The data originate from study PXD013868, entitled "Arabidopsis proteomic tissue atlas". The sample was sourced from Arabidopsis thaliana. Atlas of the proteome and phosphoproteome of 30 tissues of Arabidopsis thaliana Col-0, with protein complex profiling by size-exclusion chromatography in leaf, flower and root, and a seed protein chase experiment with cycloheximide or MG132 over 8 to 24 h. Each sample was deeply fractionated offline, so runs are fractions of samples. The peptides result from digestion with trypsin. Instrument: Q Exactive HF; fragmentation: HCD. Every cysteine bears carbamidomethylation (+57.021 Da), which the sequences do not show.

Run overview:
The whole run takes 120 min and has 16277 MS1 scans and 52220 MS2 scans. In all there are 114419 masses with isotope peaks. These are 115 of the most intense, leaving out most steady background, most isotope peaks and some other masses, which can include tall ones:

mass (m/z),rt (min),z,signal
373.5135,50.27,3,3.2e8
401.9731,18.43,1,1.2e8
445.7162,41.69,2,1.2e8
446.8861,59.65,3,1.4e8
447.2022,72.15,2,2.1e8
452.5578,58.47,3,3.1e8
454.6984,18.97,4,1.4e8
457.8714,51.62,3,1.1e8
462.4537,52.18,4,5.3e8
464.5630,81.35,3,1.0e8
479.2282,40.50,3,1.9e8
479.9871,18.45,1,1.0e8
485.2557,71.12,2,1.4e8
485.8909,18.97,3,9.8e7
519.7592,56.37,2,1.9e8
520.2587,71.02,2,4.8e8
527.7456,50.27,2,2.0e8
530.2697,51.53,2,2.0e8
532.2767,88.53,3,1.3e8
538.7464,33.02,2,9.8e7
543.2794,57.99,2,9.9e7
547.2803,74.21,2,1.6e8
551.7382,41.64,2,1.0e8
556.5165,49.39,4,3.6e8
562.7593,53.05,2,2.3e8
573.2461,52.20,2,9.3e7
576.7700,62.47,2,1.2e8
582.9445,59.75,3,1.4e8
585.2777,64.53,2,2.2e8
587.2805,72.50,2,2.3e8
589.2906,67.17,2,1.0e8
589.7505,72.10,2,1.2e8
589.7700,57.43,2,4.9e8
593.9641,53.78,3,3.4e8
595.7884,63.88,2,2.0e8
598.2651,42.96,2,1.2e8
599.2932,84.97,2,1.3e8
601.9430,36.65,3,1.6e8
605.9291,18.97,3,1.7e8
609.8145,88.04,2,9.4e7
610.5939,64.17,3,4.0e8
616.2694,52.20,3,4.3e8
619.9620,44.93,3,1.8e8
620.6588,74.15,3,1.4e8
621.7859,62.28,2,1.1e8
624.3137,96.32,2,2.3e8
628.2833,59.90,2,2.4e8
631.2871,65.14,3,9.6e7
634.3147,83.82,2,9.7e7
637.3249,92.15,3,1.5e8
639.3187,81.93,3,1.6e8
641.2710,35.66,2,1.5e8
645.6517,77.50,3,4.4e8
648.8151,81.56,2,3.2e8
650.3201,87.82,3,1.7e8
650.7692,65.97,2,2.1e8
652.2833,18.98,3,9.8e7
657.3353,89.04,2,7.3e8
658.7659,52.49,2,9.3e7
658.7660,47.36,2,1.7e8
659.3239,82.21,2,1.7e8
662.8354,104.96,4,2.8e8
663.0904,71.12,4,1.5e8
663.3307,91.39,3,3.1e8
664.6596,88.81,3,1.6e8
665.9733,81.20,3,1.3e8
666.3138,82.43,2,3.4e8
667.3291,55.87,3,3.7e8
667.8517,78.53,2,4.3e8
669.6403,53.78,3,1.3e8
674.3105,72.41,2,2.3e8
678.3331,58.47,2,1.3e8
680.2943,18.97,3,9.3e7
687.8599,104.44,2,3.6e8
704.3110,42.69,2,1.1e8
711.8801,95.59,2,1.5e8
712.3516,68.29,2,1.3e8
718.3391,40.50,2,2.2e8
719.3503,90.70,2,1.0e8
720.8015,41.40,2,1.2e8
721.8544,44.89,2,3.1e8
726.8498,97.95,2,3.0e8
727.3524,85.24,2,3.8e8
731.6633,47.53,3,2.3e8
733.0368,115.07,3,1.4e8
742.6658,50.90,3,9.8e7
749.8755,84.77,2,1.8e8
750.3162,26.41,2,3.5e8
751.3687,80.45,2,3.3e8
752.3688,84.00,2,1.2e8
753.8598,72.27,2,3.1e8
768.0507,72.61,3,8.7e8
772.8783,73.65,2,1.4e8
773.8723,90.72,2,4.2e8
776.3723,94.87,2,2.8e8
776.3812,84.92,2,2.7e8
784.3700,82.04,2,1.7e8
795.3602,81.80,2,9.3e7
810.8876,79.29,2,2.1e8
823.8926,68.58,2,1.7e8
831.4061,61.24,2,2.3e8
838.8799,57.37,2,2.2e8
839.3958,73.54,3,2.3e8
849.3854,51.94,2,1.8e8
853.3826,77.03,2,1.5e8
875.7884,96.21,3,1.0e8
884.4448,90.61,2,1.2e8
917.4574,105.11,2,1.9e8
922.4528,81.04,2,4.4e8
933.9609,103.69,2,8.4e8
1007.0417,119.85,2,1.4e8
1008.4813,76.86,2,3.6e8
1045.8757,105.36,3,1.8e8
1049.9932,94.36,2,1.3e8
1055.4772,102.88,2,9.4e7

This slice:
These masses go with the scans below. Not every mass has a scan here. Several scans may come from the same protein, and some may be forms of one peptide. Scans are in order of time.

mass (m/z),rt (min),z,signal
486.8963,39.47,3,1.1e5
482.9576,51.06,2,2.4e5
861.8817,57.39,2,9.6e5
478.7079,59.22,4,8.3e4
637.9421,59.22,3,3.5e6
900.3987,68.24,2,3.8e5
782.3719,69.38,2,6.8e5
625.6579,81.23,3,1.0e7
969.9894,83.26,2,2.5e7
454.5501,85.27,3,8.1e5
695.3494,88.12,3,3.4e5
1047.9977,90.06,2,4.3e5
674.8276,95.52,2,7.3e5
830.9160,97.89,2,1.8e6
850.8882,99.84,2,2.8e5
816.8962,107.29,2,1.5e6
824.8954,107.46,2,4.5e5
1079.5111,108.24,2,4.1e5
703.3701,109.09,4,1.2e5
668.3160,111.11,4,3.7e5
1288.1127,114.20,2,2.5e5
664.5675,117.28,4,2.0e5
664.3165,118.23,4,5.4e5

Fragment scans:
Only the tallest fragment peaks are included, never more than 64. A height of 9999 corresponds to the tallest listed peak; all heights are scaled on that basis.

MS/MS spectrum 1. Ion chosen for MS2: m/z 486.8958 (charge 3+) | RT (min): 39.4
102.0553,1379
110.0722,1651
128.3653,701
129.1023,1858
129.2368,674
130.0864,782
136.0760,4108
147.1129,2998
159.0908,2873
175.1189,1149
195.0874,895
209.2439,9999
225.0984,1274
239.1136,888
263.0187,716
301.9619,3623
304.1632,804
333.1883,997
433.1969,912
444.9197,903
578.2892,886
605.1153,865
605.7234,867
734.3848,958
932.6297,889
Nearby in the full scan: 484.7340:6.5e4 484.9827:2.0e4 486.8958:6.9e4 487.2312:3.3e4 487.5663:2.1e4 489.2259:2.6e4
Likeliest peptide: THGHEYGVSTGWK, probability 0.99
Protein: hypothetical protein (AT9943_LOCUS2574, A0A7G2DWY6)
Peak identities:
102.0553,E immonium
110.0722,H immonium
129.1023,y1-H2O
130.0864,y1-NH3
136.0760,Y immonium
147.1129,y1
159.0908,W immonium
239.1136,b2
333.1883,y2
433.1969,b4
578.2892,y5
734.3848,y7

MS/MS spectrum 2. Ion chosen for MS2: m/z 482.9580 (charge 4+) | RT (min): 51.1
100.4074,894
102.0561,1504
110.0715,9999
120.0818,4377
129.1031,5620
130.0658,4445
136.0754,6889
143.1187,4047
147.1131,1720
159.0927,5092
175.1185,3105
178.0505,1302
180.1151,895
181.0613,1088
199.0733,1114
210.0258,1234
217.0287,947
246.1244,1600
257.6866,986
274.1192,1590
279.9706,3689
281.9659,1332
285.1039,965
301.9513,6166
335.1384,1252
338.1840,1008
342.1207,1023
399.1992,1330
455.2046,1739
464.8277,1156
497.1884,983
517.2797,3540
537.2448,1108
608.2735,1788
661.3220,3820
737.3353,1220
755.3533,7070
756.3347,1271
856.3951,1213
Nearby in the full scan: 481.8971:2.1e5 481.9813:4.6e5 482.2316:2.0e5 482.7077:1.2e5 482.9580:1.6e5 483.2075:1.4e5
Likeliest peptide: HM(+15.99)GLGGDDSWTPCVHDK with an M+1 precursor, probability 0.90
Protein: beta-galactosidase (AT9943_LOCUS13609, A0A7G2EWN3)
Peak identities:
110.0715,H immonium
129.1031,y1-H2O
147.1131,y1
159.0927,W immonium
285.1039,b2
342.1207,b3
399.1992,y3
455.2046,b4
737.3353,y6-H2O
755.3533,y6
856.3951,y7

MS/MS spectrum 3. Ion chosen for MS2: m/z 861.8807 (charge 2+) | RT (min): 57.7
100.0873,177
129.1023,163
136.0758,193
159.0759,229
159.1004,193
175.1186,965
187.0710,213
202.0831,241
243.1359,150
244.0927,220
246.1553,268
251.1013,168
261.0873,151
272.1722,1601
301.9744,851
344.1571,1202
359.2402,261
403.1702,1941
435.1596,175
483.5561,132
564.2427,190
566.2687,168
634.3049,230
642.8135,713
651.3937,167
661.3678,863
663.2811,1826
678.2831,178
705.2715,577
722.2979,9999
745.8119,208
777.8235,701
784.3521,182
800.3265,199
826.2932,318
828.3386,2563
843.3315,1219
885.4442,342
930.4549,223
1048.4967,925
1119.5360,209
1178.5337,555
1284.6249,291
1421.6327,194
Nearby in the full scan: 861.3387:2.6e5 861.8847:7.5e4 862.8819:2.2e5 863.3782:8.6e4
Likeliest peptide: NSTGDEAYNDN(+0.98)GLVPR, probability 0.65 or NSTGDEAYN(+0.98)DNGLVPR, probability 0.15 or other, probability 0.20
Protein: Delta-aminolevulinic acid dehydratase 1, chloroplastic (HEMB1, Q9SFH9), if the peptide is right
Peak identities, assuming the first:
136.0758,Y immonium
175.1186,y1
202.0831,b2
272.1722,y2
885.4442,y8
1048.4967,y9
1119.5360,y10

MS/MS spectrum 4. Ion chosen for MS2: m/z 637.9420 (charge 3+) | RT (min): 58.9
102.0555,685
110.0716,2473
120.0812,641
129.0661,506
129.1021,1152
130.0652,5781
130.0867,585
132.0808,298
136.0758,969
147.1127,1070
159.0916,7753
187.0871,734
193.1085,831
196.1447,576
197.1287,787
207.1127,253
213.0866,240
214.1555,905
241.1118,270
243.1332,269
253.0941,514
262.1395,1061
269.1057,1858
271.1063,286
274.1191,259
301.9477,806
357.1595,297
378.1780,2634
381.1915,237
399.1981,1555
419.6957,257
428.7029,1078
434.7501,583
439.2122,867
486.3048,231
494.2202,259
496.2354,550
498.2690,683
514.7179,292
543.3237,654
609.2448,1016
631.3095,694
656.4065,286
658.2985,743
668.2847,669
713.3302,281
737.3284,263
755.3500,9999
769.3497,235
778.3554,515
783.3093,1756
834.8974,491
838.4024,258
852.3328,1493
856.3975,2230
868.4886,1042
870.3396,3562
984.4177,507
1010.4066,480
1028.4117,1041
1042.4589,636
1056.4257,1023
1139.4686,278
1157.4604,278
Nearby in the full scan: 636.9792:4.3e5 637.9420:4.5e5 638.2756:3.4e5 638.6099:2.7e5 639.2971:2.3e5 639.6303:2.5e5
Likeliest peptide: HMGLGGDDSWTPCVHDK, probability 0.99
Protein: beta-galactosidase (AT9943_LOCUS13609, A0A7G2EWN3)
Peak identities:
110.0716,H immonium
129.1021,y1-H2O
130.0867,y1-NH3
147.1127,y1
159.0916,W immonium
241.1118,a2
253.0941,int. HD
262.1395,y2
269.1057,b2
274.1191,int. SW
357.1595,int. PCV
378.1780,y6²⁺
381.1915,y3-H2O
399.1981,y3
419.6957,y7-H2O²⁺
428.7029,y7²⁺
439.2122,b4
494.2202,int. PCVH
496.2354,b5
498.2690,y4
609.2448,int. PCVHD
658.2985,y5
668.2847,b7
755.3500,y6
783.3093,b8
852.3328,b9-H2O
856.3975,y7
870.3396,b9
1056.4257,b10
1157.4604,b11

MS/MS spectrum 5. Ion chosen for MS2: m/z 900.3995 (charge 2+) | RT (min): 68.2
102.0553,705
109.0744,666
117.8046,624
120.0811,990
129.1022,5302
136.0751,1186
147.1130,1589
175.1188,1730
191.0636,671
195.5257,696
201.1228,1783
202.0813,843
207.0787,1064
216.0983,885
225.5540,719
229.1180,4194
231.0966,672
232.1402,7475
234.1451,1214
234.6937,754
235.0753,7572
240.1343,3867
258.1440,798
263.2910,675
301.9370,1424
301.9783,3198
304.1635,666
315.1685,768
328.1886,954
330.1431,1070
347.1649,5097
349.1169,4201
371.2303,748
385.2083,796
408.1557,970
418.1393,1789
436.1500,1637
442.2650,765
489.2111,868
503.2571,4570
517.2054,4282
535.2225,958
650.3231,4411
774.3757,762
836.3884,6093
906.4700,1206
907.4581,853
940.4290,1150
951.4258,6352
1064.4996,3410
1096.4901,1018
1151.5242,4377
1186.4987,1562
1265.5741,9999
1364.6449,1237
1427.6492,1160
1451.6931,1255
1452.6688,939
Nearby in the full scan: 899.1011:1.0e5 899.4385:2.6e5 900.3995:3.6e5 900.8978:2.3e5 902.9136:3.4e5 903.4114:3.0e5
Likeliest peptide: M(+15.99)SNSVNSLDGEFGVDGR, probability 0.99
Protein: Probable receptor-like protein kinase At4g39110 (At4g39110, Q9T020)
Peak identities:
102.0553,E immonium
120.0811,F immonium
175.1188,y1
201.1228,int. SL
202.0813,int. SN
207.0787,a2
229.1180,int. LD
232.1402,y2
235.0753,b2
304.1635,int. FGV
315.1685,int. NSL
330.1431,y3-NH3
347.1649,y3
349.1169,b3
408.1557,a4
418.1393,b4-H2O
436.1500,b4
503.2571,y5
517.2054,b5-H2O
535.2225,b5
650.3231,y6
836.3884,y8
951.4258,y9
1064.4996,y10
1151.5242,y11
1265.5741,y12
1364.6449,y13

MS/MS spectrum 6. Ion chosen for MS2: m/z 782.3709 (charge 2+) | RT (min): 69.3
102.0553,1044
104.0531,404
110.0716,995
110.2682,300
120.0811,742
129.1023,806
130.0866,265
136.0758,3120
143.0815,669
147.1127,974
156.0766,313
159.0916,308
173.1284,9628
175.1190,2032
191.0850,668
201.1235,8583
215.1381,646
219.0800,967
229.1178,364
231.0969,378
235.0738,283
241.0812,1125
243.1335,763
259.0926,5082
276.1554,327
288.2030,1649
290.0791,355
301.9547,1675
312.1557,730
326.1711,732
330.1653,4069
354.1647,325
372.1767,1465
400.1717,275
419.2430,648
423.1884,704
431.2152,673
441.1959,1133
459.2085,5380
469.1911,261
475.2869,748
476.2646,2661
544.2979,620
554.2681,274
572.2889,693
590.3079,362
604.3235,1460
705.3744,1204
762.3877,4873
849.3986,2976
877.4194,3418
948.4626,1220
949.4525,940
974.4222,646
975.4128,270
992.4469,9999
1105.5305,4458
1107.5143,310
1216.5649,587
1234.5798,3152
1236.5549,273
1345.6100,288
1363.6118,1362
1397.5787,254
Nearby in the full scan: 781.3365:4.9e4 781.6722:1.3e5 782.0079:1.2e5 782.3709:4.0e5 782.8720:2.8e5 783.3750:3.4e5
Likeliest peptide: SLEEIDDGTQGMIR, probability 0.99
Protein: DUF6821 domain-containing protein (Q8LFY5)
Peak identities:
102.0553,E immonium
104.0531,M immonium
173.1284,a2
175.1190,y1
201.1235,b2
215.1381,int. LE-CO
229.1178,int. ID
231.0969,int. EE-CO
241.0812,int. EE-H2O
243.1335,int. LE
259.0926,int. EE
288.2030,y2
312.1557,b3-H2O
330.1653,b3
354.1647,int. LEE-H2O
372.1767,int. LEE
419.2430,y3
431.2152,a4
441.1959,b4-H2O
459.2085,b4
476.2646,y4
544.2979,a5
572.2889,b5
604.3235,y5
705.3744,y6
762.3877,y7
877.4194,y8
975.4128,y9-NH3
992.4469,y9
1105.5305,y10
1216.5649,y11-H2O
1234.5798,y11
1345.6100,y12-H2O
1363.6118,y12

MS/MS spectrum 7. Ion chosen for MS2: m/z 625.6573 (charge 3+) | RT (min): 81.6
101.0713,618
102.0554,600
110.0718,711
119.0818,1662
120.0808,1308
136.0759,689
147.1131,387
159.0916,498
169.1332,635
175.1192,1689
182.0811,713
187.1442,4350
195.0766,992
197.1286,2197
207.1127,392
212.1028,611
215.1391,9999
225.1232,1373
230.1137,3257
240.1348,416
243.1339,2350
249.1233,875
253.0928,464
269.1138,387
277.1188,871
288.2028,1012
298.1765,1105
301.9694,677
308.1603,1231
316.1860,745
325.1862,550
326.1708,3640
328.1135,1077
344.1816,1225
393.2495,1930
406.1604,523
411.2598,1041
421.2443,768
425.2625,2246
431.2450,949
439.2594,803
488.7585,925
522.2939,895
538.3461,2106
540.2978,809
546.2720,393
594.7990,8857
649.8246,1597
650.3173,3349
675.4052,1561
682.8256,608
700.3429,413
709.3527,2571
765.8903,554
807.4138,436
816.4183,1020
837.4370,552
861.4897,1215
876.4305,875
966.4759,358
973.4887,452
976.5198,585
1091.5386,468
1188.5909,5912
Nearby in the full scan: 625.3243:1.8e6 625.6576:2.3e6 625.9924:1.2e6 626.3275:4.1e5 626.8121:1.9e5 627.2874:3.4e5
Likeliest peptide: no peptide assigned

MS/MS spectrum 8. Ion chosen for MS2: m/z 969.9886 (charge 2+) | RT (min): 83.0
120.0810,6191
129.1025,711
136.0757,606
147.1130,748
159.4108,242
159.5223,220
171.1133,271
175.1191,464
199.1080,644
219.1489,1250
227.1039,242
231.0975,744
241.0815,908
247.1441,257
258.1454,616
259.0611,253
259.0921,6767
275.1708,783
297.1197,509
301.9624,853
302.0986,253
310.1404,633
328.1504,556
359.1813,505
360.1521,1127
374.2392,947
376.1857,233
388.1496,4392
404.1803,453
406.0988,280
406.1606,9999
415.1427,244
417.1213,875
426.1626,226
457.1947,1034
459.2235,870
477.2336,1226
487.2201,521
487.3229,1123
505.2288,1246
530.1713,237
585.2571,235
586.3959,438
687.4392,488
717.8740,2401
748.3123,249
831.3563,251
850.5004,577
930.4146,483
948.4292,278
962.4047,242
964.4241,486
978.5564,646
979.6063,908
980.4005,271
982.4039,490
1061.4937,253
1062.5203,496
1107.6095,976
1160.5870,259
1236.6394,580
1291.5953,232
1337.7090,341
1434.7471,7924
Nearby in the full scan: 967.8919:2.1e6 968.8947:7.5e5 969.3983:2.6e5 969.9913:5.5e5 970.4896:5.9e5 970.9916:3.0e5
Likeliest peptide: EEFVPTEEGAYTVIVQK, probability 0.99
Protein: hypothetical protein (AT9943_LOCUS2574, A0A7G2DWY6)
Peak identities:
120.0810,F immonium
129.1025,y1-H2O
136.0757,Y immonium
147.1130,y1
171.1133,int. PT-CO
199.1080,int. PT
219.1489,int. FV-CO
231.0975,a2
241.0815,b2-H2O
247.1441,int. FV
258.1454,y2-NH3
259.0921,b2
275.1708,y2
310.1404,int. PTE-H2O
328.1504,int. PTE
374.2392,y3
376.1857,int. EFV
388.1496,b3-H2O
406.1606,b3
457.1947,int. PTEE
477.2336,a4
487.2201,b4-H2O
487.3229,y4
505.2288,b4
586.3959,y5
687.4392,y6
717.8740,y13²⁺
850.5004,y7
978.5564,y9
1107.6095,y10
1236.6394,y11
1434.7471,y13

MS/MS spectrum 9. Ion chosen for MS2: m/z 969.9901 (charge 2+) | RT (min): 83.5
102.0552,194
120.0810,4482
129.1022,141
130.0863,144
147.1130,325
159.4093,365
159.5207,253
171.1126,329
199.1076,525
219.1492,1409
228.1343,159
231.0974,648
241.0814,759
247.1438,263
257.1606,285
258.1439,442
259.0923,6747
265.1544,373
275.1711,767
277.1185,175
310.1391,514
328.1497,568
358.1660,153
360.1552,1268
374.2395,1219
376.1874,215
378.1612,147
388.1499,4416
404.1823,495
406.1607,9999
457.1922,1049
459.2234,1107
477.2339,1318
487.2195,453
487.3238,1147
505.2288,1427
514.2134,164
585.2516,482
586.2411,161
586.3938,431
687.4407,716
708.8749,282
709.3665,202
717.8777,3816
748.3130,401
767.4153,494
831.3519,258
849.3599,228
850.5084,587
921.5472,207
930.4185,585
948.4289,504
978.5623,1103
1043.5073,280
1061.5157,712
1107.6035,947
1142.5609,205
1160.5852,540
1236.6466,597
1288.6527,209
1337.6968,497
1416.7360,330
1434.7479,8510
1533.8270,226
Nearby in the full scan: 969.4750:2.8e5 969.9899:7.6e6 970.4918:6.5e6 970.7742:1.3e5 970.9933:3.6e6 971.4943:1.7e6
Same precursor as scan 8. Shared peaks include that scan's y5, y6, y7, y9, y10, y11, y13 and y13²⁺.
Likeliest peptide: EEFVPTEEGAYTVIVQK, probability 0.99
Protein: hypothetical protein (AT9943_LOCUS2574, A0A7G2DWY6)
Peak identities:
102.0552,a1
120.0810,F immonium
129.1022,y1-H2O
130.0863,y1-NH3
147.1130,y1
171.1126,int. PT-CO
199.1076,int. PT
219.1492,int. FV-CO
228.1343,int. VQ
231.0974,a2
241.0814,b2-H2O
247.1438,int. FV
257.1606,y2-H2O
258.1439,y2-NH3
259.0923,b2
275.1711,y2
277.1185,int. EF
310.1391,int. PTE-H2O
328.1497,int. PTE
374.2395,y3
376.1874,int. EFV
388.1499,b3-H2O
406.1607,b3
457.1922,int. PTEE
477.2339,a4
487.2195,b4-H2O
487.3238,y4
505.2288,b4
514.2134,int. PTEEG
585.2516,int. PTEEGA
586.3938,y5
687.4407,y6
708.8749,y13-H2O²⁺
709.3665,y13-NH3²⁺
717.8777,y13²⁺
767.4153,y14²⁺
850.5084,y7
921.5472,y8
978.5623,y9
1107.6035,y10
1236.6466,y11
1337.6968,y12
1416.7360,y13-H2O
1434.7479,y13
1533.8270,y14

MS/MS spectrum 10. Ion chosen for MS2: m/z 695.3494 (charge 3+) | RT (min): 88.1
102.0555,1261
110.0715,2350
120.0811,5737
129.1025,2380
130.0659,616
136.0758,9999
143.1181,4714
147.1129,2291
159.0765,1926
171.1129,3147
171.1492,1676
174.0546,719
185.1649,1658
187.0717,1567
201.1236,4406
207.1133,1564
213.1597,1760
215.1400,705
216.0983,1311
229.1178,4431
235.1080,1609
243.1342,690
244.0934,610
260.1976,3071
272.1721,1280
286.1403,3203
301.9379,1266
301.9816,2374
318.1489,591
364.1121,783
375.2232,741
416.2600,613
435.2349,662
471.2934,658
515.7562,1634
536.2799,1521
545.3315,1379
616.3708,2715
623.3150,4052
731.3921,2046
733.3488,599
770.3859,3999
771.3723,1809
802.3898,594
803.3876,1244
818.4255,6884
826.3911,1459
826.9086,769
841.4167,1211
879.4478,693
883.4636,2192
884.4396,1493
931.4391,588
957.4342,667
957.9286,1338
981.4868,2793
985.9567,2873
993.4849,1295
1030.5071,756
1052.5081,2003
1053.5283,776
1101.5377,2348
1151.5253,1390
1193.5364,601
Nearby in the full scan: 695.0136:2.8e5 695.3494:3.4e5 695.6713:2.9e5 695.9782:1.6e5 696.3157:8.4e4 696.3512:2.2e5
Likeliest peptide: GLDLHIAEIEELCAEFPK, probability 0.25 or other, probability 0.75
Protein: Amidohydrolase-related domain-containing protein (C24_LOCUS9834, A0A5S9X4F0), if the peptide is right
Peak identities:
102.0555,E immonium
110.0715,H immonium
120.0811,F immonium
129.1025,y1-H2O
143.1181,a2
147.1129,y1
171.1129,b2
286.1403,b3
536.2799,b5

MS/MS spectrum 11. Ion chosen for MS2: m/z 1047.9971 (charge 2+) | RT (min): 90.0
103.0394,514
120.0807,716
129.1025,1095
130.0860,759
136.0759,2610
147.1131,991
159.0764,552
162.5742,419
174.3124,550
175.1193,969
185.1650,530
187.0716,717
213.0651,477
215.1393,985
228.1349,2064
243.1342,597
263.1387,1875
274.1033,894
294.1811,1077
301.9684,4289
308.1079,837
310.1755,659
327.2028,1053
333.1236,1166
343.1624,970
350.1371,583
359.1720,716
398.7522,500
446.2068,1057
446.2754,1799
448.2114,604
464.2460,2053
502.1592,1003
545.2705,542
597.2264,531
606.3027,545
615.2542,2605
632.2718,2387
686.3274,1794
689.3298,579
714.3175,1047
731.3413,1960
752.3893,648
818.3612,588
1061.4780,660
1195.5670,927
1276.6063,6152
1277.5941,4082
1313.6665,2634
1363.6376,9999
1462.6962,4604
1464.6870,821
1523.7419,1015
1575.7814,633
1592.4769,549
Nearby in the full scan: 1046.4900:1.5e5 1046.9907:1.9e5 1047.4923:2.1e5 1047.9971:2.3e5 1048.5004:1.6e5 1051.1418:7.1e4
Likeliest peptide: GESMNLVSPTEDSSVDWIK with an M+1 precursor, probability 0.90
Protein: Beta-galactosidase 5 (BGAL5, Q9MAJ7)
Peak identities:
129.1025,y1-H2O
130.0860,y1-NH3
147.1131,y1
159.0764,a2
187.0716,b2
228.1349,int. NL
274.1033,b3
327.2028,int. NLV
333.1236,int. SMN
359.1720,int. MNL
446.2068,int. SMNL
446.2754,y3
502.1592,b5-NH3
632.2718,b6
714.3175,b7-NH3
731.3413,b7
1061.4780,y9-NH3
1276.6063,y11
1363.6376,y12
1462.6962,y13
1575.7814,y14

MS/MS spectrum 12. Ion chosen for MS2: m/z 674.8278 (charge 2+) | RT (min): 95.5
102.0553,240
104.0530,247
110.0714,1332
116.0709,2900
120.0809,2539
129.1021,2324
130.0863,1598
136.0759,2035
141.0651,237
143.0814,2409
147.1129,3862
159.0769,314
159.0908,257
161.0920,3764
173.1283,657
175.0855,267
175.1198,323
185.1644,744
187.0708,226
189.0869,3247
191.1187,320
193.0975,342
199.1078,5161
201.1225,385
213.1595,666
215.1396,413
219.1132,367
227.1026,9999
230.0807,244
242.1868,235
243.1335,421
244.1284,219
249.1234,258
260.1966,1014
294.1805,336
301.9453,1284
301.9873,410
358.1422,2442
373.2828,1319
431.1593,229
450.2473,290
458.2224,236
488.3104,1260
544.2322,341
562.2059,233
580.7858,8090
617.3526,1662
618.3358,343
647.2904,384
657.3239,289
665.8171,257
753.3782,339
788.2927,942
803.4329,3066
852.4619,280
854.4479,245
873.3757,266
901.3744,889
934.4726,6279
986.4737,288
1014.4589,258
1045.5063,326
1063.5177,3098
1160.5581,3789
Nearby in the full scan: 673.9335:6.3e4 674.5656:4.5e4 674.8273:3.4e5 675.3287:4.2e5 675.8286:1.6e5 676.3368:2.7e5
Likeliest peptide: STPEMWEDLIK, probability 0.99
Protein: Beta-galactosidase 5 (BGAL5, Q9MAJ7)
Peak identities:
102.0553,E immonium
104.0530,M immonium
129.1021,y1-H2O
130.0863,y1-NH3
147.1129,y1
159.0908,W immonium
161.0920,a2
189.0869,b2
199.1078,int. TP
227.1026,int. PE
242.1868,y2-H2O
260.1966,y2
358.1422,int. PEM
373.2828,y3
431.1593,int. WED
488.3104,y4
580.7858,y9²⁺
617.3526,y5
665.8171,parent-H2O²⁺
788.2927,int. PEMWED
803.4329,y6
934.4726,y7
1045.5063,y8-H2O
1063.5177,y8
1160.5581,y9

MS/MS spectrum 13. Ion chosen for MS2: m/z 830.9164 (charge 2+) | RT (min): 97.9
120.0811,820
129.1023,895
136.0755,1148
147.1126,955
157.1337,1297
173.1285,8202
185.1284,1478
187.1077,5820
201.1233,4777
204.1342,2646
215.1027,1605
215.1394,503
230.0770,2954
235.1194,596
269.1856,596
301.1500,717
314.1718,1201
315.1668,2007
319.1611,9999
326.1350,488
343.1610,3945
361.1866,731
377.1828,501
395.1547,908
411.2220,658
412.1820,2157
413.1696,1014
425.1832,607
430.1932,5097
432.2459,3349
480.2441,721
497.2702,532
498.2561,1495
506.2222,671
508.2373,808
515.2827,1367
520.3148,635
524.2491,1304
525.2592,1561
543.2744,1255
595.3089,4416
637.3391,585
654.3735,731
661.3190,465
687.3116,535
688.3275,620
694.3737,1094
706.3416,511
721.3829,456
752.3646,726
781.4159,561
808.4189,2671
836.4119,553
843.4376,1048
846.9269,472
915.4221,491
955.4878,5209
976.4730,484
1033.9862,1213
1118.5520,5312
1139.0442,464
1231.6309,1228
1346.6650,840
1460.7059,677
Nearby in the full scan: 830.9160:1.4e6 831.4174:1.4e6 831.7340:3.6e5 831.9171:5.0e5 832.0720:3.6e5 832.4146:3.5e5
Likeliest peptide: SLNDLYFNVYIN(+0.98)GK, probability 0.99
Protein: Probable receptor-like protein kinase At4g39110 (At4g39110, Q9T020) (or a close relative)
Peak identities:
120.0811,F immonium
129.1023,y1-H2O
136.0755,Y immonium
147.1126,y1
173.1285,a2
187.1077,y2-NH3
201.1233,b2
204.1342,y2
230.0770,int. ND
301.1500,y3-H2O
315.1668,b3
319.1611,y3
343.1610,int. LND
361.1866,int. FNV
377.1828,int. NVY
412.1820,b4-H2O
413.1696,b4-NH3
425.1832,int. YFN
430.1932,b4
432.2459,y4
506.2222,int. NDLY
515.2827,a5
524.2491,int. YFNV
543.2744,b5
595.3089,y5
688.3275,b6-H2O
694.3737,y6
706.3416,b6
808.4189,y7
955.4878,y8
1118.5520,y9
1231.6309,y10
1346.6650,y11
1460.7059,y12

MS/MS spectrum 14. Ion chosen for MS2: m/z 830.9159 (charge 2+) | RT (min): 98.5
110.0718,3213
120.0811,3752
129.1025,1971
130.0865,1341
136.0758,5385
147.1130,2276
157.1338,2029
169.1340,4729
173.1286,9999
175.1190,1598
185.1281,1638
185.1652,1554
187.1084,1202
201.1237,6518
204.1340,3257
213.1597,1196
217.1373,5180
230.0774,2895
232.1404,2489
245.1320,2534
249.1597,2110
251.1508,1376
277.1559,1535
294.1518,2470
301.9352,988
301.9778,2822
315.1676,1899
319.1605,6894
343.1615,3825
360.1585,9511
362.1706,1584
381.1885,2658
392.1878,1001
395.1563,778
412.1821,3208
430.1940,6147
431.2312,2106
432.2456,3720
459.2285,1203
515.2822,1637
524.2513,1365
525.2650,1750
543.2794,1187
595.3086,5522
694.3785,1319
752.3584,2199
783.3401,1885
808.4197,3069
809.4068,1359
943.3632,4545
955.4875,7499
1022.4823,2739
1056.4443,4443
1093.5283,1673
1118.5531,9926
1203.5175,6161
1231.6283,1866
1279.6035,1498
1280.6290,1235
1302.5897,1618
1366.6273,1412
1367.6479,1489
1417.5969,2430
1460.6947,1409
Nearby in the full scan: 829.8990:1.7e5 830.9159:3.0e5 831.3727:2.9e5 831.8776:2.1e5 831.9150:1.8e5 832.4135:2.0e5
The same precursor as scan 13. Shared peaks include scan 13's y4, y5, y6, y7, y8, y9, y10 and y12.
Likeliest peptide: SLNDLYFNVYIN(+0.98)GK, probability 0.99
Protein: Probable receptor-like protein kinase At4g39110 (At4g39110, Q9T020) (or a close relative)
Peak identities:
120.0811,F immonium
129.1025,y1-H2O
130.0865,y1-NH3
136.0758,Y immonium
147.1130,y1
173.1286,a2
187.1084,y2-NH3
201.1237,b2
204.1340,y2
230.0774,int. ND
249.1597,int. LY-CO
277.1559,int. LY
315.1676,b3
319.1605,y3
343.1615,int. LND
412.1821,b4-H2O
430.1940,b4
432.2456,y4
515.2822,a5
524.2513,int. YFNV
525.2650,b5-H2O
543.2794,b5
595.3086,y5
694.3785,y6
808.4197,y7
955.4875,y8
1118.5531,y9
1231.6283,y10
1460.6947,y12

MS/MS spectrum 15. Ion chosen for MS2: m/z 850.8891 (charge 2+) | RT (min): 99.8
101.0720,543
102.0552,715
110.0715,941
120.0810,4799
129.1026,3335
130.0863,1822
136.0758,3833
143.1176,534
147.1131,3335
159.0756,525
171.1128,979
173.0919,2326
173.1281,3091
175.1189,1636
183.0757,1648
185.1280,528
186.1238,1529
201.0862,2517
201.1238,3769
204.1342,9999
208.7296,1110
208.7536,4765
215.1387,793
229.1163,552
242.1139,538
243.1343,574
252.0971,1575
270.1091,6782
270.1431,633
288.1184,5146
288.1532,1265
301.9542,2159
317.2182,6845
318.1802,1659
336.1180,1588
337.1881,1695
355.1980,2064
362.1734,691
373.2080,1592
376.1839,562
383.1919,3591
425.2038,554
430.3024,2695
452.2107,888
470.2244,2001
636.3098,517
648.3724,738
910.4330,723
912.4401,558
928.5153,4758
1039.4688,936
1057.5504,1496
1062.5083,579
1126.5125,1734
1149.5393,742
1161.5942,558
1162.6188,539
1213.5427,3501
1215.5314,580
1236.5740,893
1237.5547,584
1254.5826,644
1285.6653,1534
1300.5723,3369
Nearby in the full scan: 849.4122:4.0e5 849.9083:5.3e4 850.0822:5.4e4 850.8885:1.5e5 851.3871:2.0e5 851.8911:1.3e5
Likeliest peptide: EASLSSSEM(+15.99)DW(+31.99)ILGK, probability 0.90
Protein: Amidohydrolase-related domain-containing protein (C24_LOCUS9834, A0A5S9X4F0)
Peak identities:
102.0552,a1
129.1026,y1-H2O
130.0863,y1-NH3
143.1176,int. LG-CO
147.1131,y1
159.0756,int. AS
171.1128,int. LG
173.0919,a2
173.1281,int. SL-CO
183.0757,b2-H2O
186.1238,y2-H2O
201.0862,b2
201.1238,int. SL
204.1342,y2
270.1091,b3-H2O
270.1431,int. SLS-H2O
288.1184,b3
288.1532,int. SLS
317.2182,y3
383.1919,b4-H2O
430.3024,y4
470.2244,b5-H2O
648.3724,y5
910.4330,y7
1039.4688,y8
1062.5083,y9-CH4SO
1126.5125,y9
1149.5393,y10-CH4SO
1213.5427,y10
1236.5740,y11-CH4SO
1300.5723,y11

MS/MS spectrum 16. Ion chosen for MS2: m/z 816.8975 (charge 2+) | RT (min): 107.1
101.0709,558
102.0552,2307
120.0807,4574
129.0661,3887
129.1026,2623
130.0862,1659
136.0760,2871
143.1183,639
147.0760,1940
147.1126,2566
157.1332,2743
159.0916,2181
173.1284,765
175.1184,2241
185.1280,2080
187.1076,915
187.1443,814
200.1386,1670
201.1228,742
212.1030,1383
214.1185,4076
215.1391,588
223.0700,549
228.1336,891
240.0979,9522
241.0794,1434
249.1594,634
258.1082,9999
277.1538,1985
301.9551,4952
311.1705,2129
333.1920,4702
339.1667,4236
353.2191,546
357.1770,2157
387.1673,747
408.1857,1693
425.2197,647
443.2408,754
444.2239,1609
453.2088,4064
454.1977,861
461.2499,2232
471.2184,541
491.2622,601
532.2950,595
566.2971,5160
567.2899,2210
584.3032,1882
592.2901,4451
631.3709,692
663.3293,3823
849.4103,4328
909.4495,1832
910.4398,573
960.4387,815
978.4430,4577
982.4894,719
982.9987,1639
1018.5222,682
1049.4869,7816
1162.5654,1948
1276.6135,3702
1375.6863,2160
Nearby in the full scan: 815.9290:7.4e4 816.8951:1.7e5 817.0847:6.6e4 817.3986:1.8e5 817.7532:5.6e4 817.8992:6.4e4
Likeliest peptide: EQVNLAEWAMQWK, probability 0.99
Protein: Probable receptor-like protein kinase At4g39110 (At4g39110, Q9T020)
Peak identities:
101.0709,Q immonium
102.0552,a1
129.1026,y1-H2O
130.0862,y1-NH3
147.1126,y1
157.1332,int. LA-CO
159.0916,W immonium
185.1280,int. LA
200.1386,int. QV-CO
214.1185,int. VN
228.1336,int. QV
240.0979,b2-H2O
241.0794,b2-NH3
258.1082,b2
333.1920,y2
339.1667,b3-H2O
357.1770,b3
387.1673,int. AEW
443.2408,y3-H2O
444.2239,y3-NH3
453.2088,b4-H2O
454.1977,b4-NH3
461.2499,y3
471.2184,b4
566.2971,b5-H2O
584.3032,b5
592.2901,y4
663.3293,y5
849.4103,y6
960.4387,y7-H2O
978.4430,y7
1049.4869,y8
1162.5654,y9
1276.6135,y10
1375.6863,y11

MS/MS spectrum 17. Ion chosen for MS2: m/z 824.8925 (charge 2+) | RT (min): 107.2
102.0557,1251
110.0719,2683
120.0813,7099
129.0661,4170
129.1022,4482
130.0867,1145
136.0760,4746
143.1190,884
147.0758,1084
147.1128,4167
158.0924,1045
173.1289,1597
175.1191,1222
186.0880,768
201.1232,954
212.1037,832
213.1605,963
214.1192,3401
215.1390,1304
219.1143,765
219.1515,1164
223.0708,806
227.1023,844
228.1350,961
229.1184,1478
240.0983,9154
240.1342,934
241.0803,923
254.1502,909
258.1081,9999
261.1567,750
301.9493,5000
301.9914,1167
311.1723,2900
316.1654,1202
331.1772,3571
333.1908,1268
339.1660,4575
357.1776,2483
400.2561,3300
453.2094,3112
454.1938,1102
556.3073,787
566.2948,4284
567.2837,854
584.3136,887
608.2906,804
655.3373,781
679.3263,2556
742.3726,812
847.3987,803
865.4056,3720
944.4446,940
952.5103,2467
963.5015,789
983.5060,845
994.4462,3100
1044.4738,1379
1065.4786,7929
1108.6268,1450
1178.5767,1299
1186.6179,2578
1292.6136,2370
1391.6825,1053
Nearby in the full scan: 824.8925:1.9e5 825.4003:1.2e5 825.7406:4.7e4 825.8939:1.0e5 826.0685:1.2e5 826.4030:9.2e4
Compared with scan 16, this peptide measures about 15.99 Da heavier. Shared peaks include that scan's b2, b3, b5, y1 and y2. Moved by the same mass: scan 16's y4 to 608.2906, y5 to 679.3263, y6 to 865.4056, y7 to 994.4462, y8 to 1065.4786.
Likeliest peptide: EQVNLAEWAM(+15.99)QWK, probability 0.99
Protein: Probable receptor-like protein kinase At4g39110 (At4g39110, Q9T020)
Peak identities:
102.0557,a1
129.1022,y1-H2O
130.0867,y1-NH3
147.1128,y1
214.1192,int. VN
228.1350,int. QV
240.0983,b2-H2O
241.0803,b2-NH3
258.1081,b2
316.1654,y2-NH3
333.1908,y2
339.1660,b3-H2O
357.1776,b3
453.2094,b4-H2O
454.1938,b4-NH3
556.3073,a5
566.2948,b5-H2O
567.2837,b5-NH3
584.3136,b5
608.2906,y4
655.3373,b6
679.3263,y5
865.4056,y6
994.4462,y7
1065.4786,y8
1178.5767,y9
1292.6136,y10
1391.6825,y11

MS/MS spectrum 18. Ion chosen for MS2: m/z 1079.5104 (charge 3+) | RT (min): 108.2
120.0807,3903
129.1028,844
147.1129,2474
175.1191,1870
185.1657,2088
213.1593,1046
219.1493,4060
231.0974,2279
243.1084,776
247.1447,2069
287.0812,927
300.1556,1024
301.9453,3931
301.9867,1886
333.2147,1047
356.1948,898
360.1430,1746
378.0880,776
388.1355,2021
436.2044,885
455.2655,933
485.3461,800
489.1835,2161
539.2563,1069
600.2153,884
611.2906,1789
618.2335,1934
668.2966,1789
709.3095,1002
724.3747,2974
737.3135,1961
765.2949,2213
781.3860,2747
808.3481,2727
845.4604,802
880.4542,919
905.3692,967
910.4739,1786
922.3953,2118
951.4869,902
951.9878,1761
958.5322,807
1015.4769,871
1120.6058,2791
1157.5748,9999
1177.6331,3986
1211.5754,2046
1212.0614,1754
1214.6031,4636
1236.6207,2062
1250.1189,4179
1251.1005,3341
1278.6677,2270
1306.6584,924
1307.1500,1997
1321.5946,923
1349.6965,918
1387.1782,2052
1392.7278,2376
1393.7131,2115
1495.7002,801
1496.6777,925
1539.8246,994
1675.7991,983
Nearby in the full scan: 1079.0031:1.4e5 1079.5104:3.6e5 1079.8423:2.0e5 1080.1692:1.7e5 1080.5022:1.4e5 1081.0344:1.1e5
Likeliest peptide: FVGCCLANPAEDGSGITHLENLVLESNYR with an M+1 precursor, probability 0.90
Protein: Amidohydrolase-related domain-containing protein (C24_LOCUS9834, A0A5S9X4F0)
Peak identities:
120.0807,F immonium
175.1191,y1
185.1657,int. LV-CO
213.1593,int. LV
219.1493,a2
247.1447,b2
378.0880,int. GCC
539.2563,y4
668.2966,y5
737.3135,b6
781.3860,y6
808.3481,b7
880.4542,y7
905.3692,b8-NH3
922.3953,b8
951.4869,y17²⁺
951.9878,y17²⁺ isotope
1157.5748,y21²⁺
1214.6031,y22²⁺
1236.6207,y10
1250.1189,y23²⁺
1306.6584,y24²⁺
1307.1500,y24²⁺ isotope
1349.6965,y11

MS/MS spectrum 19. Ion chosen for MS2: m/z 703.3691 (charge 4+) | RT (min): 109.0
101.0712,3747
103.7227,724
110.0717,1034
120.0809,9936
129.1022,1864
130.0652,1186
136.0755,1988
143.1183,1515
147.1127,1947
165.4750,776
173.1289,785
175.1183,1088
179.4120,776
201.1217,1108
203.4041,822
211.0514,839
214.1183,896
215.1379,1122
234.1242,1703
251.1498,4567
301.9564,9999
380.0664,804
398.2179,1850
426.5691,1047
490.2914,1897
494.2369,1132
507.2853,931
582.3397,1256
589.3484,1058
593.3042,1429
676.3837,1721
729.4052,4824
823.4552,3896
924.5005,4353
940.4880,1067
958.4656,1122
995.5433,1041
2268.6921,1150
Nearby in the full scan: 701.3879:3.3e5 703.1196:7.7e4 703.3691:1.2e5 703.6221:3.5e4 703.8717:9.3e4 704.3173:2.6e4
Likeliest peptide: LHFLAFPNDKFDLQQATFSVLTEK with an M+1 precursor, probability 0.85 or LHFLAFPN(+0.98)DKFDLQQATFSVLTEK, probability 0.10
Protein: Probable receptor-like protein kinase At4g39110 (At4g39110, Q9T020)
Peak identities, assuming the first:
101.0712,Q immonium
110.0717,H immonium
120.0809,F immonium
129.1022,y1-H2O
147.1127,y1
215.1379,int. LT
251.1498,b2
398.2179,b3
490.2914,y4
582.3397,b5
589.3484,y5
676.3837,y6
729.4052,b6
823.4552,y7
924.5005,y8
995.5433,y9

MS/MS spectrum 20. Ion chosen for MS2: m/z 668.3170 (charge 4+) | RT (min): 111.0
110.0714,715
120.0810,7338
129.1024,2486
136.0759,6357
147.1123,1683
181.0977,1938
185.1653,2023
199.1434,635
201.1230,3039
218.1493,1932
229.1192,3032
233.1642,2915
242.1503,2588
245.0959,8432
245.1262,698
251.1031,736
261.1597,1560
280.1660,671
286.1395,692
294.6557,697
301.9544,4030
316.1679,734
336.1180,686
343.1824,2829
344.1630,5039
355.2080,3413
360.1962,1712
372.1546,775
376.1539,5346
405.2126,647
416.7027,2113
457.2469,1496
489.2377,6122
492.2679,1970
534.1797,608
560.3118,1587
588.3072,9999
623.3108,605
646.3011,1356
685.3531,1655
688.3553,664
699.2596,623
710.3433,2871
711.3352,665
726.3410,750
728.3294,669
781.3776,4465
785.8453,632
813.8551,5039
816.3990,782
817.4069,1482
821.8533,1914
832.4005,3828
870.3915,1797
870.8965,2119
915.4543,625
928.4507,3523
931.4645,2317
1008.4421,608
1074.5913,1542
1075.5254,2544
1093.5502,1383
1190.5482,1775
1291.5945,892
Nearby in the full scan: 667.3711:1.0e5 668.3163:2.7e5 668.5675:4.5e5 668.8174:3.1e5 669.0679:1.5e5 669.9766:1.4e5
Likeliest peptide: VEM(+15.99)IVPM(+15.99)VIGDYTDFFASMHHAK, probability 0.99
Protein: Fumarylacetoacetase (FAH, Q8RW90)
Peak identities:
110.0714,H immonium
120.0810,F immonium
129.1024,y1-H2O
136.0759,Y immonium
147.1123,y1
201.1230,a2
218.1493,y2
229.1192,b2
245.0959,int. PM(+15.99)
286.1395,int. IGD
336.1180,int. GDY
344.1630,int. VPM(+15.99)
355.2080,y3
360.1962,int. M(+15.99)IV
376.1539,b3
457.2469,int. M(+15.99)IVP
489.2377,b4
492.2679,y4
560.3118,a5
588.3072,b5
623.3108,y5
646.3011,y11²⁺
685.3531,b6
710.3433,y6
781.3776,y7
813.8551,y14²⁺
832.4005,b7
870.3915,y15²⁺
870.8965,y15²⁺ isotope
928.4507,y8
931.4645,b8
1075.5254,y9
1190.5482,y10
1291.5945,y11

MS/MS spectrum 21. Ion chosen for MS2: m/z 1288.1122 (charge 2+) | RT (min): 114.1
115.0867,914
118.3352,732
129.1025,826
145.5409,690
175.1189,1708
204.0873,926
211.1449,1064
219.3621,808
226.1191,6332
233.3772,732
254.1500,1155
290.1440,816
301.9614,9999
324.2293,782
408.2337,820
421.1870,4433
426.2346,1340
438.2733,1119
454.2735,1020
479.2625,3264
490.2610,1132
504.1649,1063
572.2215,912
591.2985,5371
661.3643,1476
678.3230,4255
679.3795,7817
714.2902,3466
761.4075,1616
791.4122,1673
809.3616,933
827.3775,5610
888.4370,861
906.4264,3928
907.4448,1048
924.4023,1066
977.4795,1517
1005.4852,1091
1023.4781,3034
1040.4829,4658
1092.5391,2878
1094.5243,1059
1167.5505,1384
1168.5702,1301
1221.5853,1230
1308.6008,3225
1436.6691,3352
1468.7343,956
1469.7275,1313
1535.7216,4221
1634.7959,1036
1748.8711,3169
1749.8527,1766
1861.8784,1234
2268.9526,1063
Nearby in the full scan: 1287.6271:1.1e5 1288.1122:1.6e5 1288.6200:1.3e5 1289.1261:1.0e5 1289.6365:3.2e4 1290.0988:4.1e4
Likeliest peptide: DGTDDPLLNVVQSESVDLSGLGCGK, probability 0.99
Protein: Probable carboxylesterase 12 (CXE12, Q9SMN0)
Peak identities:
129.1025,y1-H2O
211.1449,int. PL
324.2293,int. PLL
421.1870,y4
438.2733,int. PLLN
504.1649,b5
591.2985,y6
678.3230,y7
714.2902,b7
791.4122,y8
809.3616,b8-H2O
827.3775,b8
888.4370,y9-H2O
906.4264,y9
924.4023,b9-NH3
1005.4852,y10
1023.4781,b10-NH3
1040.4829,b10
1092.5391,y11
1221.5853,y12
1308.6008,y13
1436.6691,y14
1535.7216,y15
1634.7959,y16
1748.8711,y17

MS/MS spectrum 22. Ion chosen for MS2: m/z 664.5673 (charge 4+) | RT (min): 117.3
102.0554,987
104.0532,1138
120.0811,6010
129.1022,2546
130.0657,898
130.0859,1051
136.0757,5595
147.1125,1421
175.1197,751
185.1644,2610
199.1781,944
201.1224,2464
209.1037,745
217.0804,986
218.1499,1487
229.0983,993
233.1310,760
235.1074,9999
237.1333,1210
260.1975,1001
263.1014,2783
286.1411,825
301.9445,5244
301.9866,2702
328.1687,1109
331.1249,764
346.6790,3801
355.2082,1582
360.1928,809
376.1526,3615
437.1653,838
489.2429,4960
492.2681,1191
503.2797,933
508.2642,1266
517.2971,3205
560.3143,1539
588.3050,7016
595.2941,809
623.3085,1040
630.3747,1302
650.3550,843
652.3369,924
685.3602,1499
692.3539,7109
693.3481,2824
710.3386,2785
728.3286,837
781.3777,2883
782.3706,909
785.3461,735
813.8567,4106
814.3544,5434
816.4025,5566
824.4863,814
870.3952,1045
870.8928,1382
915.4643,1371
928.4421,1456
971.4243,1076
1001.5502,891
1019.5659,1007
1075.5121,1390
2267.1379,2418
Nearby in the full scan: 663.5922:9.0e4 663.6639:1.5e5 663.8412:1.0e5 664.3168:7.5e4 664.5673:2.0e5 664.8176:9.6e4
Likeliest peptide: VEM(+15.99)IVPMVIGDYTDFFASMHHAK with an M+1 precursor, probability 0.99
Protein: Fumarylacetoacetase (FAH, Q8RW90)
Peak identities:
102.0554,E immonium
104.0532,M immonium
120.0811,F immonium
129.1022,y1-H2O
130.0859,y1-NH3
136.0757,Y immonium
147.1125,y1
201.1224,a2
209.1037,int. HA
217.0804,int. TD
218.1499,y2
229.0983,int. PM
235.1074,int. DF-CO
263.1014,int. DF
286.1411,int. IGD
328.1687,int. VPM
355.2082,y3
360.1928,int. M(+15.99)IV
376.1526,b3
437.1653,int. GDYT
489.2429,b4
492.2681,y4
560.3143,a5
588.3050,b5
623.3085,y5
685.3602,b6
710.3386,y6
781.3777,y7
785.3461,y13²⁺
813.8567,y14²⁺
814.3544,y14²⁺ isotope
816.4025,b7
870.3952,y15²⁺
870.8928,y15²⁺ isotope
915.4643,b8
928.4421,y8
1075.5121,y9

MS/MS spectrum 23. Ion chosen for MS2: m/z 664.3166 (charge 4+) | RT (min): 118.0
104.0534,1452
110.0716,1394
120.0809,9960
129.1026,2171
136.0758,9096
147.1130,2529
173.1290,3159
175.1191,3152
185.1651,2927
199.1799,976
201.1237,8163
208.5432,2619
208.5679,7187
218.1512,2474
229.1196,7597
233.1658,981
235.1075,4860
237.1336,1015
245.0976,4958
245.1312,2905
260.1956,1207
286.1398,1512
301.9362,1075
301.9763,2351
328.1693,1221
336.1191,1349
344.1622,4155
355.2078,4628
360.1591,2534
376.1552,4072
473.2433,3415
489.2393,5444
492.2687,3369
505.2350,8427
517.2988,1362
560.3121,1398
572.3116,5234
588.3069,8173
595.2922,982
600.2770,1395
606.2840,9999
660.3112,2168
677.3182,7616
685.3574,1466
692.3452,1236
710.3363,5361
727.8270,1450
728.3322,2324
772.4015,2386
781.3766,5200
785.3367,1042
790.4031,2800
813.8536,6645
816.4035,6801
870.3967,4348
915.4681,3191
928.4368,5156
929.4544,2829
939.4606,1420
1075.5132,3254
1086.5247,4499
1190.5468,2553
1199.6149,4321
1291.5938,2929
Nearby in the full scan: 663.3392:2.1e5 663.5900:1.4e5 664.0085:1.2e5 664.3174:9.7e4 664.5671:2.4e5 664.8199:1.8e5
Compared with scan 20, this peptide measures about 16.00 Da lighter. Shared peaks include scan 20's y6, y7, y8, y9, y10, y11, y14²⁺ and y15²⁺. Shifted by that mass: that scan's b7 to 816.4035, b8 to 915.4681.
Likeliest peptide: VEM(+15.99)IVPMVIGDYTDFFASMHHAK, probability 0.80 or VEMIVPM(+15.99)VIGDYTDFFASMHHAK, probability 0.20
Protein: Fumarylacetoacetase (FAH, Q8RW90)
Peak identities, assuming the first:
104.0534,M immonium
110.0716,H immonium
120.0809,F immonium
129.1026,y1-H2O
136.0758,Y immonium
147.1130,y1
201.1237,a2
218.1512,y2
229.1196,b2
286.1398,int. IGD
328.1693,int. VPM
336.1191,int. GDY
355.2078,y3
376.1552,b3
489.2393,b4
492.2687,y4
560.3121,a5
588.3069,b5
606.2840,y5-NH3
685.3574,b6
710.3363,y6
727.8270,y12²⁺
728.3322,y12²⁺ isotope
781.3766,y7
785.3367,y13²⁺
813.8536,y14²⁺
816.4035,b7
870.3967,y15²⁺
915.4681,b8
928.4368,y8
1075.5132,y9
1190.5468,y10
1291.5938,y11
Further peaks fit a co-eluting peptide: SLDFHPLEFLLATGSADR (3+, m/z 663.67): y1 175.1191, y5 505.2350, b5 600.2770, y7 677.3182, y8 790.4031, b8 939.4606, b9 1086.5247, b10 1199.6149

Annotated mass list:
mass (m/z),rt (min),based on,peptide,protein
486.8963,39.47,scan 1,THGHEYGVSTGWK,hypothetical protein (A0A7G2DWY6)
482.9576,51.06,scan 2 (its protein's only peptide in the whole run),HM(+15.99)GLGGDDSWTPCVHDK with an M+1 precursor,beta-galactosidase (A0A7G2EWN3) (rests on one peptide)
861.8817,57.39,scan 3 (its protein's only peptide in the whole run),NSTGDEAYNDN(+0.98)GLVPR (uncertain),"HEMB1, if the peptide is right (rests on one peptide)"
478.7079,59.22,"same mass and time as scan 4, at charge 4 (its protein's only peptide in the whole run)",HMGLGGDDSWTPCVHDK,beta-galactosidase (A0A7G2EWN3) (rests on one peptide)
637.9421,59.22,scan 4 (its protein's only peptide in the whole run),HMGLGGDDSWTPCVHDK,beta-galactosidase (A0A7G2EWN3) (rests on one peptide)
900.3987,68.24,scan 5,M(+15.99)SNSVNSLDGEFGVDGR,At4g39110
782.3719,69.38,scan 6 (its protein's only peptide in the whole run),SLEEIDDGTQGMIR,DUF6821 domain-containing protein (Q8LFY5) (rests on one peptide)
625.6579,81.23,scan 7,unknown,-
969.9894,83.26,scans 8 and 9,EEFVPTEEGAYTVIVQK,hypothetical protein (A0A7G2DWY6)
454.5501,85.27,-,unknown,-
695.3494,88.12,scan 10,GLDLHIAEIEELCAEFPK (only a guess),"Amidohydrolase-related domain-containing protein (A0A5S9X4F0), if the peptide is right"
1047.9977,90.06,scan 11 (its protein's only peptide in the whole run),GESMNLVSPTEDSSVDWIK with an M+1 precursor,BGAL5 (rests on one peptide)
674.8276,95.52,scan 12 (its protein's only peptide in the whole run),STPEMWEDLIK,BGAL5 (rests on one peptide)
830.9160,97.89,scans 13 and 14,SLNDLYFNVYIN(+0.98)GK,At4g39110 (or a close relative)
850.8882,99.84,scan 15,EASLSSSEM(+15.99)DW(+31.99)ILGK,Amidohydrolase-related domain-containing protein (A0A5S9X4F0)
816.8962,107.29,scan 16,EQVNLAEWAMQWK,At4g39110
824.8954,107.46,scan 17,EQVNLAEWAM(+15.99)QWK,At4g39110
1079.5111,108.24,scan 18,FVGCCLANPAEDGSGITHLENLVLESNYR with an M+1 precursor,Amidohydrolase-related domain-containing protein (A0A5S9X4F0)
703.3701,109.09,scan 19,LHFLAFPNDKFDLQQATFSVLTEK with an M+1 precursor,At4g39110
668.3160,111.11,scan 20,VEM(+15.99)IVPM(+15.99)VIGDYTDFFASMHHAK,FAH
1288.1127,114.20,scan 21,DGTDDPLLNVVQSESVDLSGLGCGK,CXE12
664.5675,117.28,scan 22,VEM(+15.99)IVPMVIGDYTDFFASMHHAK with an M+1 precursor,FAH
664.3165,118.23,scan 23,VEM(+15.99)IVPMVIGDYTDFFASMHHAK (site uncertain),FAH

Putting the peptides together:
- Scans 1, 8 and 9: 2 peptides of hypothetical protein (AT9943_LOCUS2574, A0A7G2DWY6). These scans cover residues 395-407 and 1215-1231 of its 1280 residues.
- Scans 5, 13, 14, 16, 17 and 19: 4 peptides of Probable receptor-like protein kinase At4g39110 (At4g39110, Q9T020). These scans cover residues 133-156, 343-356, 416-432 and 733-745 of its 878 residues. 1 of the peptides could also come from a close relative.
- Scans 11 and 12: 2 peptides of Beta-galactosidase 5 (BGAL5, Q9MAJ7). These scans cover residues 57-67 and 595-613 of its 732 residues.
- Scans 15 and 18: 2 peptides of Amidohydrolase-related domain-containing protein (C24_LOCUS9834, A0A5S9X4F0). These scans cover residues 134-162 and 319-333 of its 346 residues. Scan 10 may belong here too.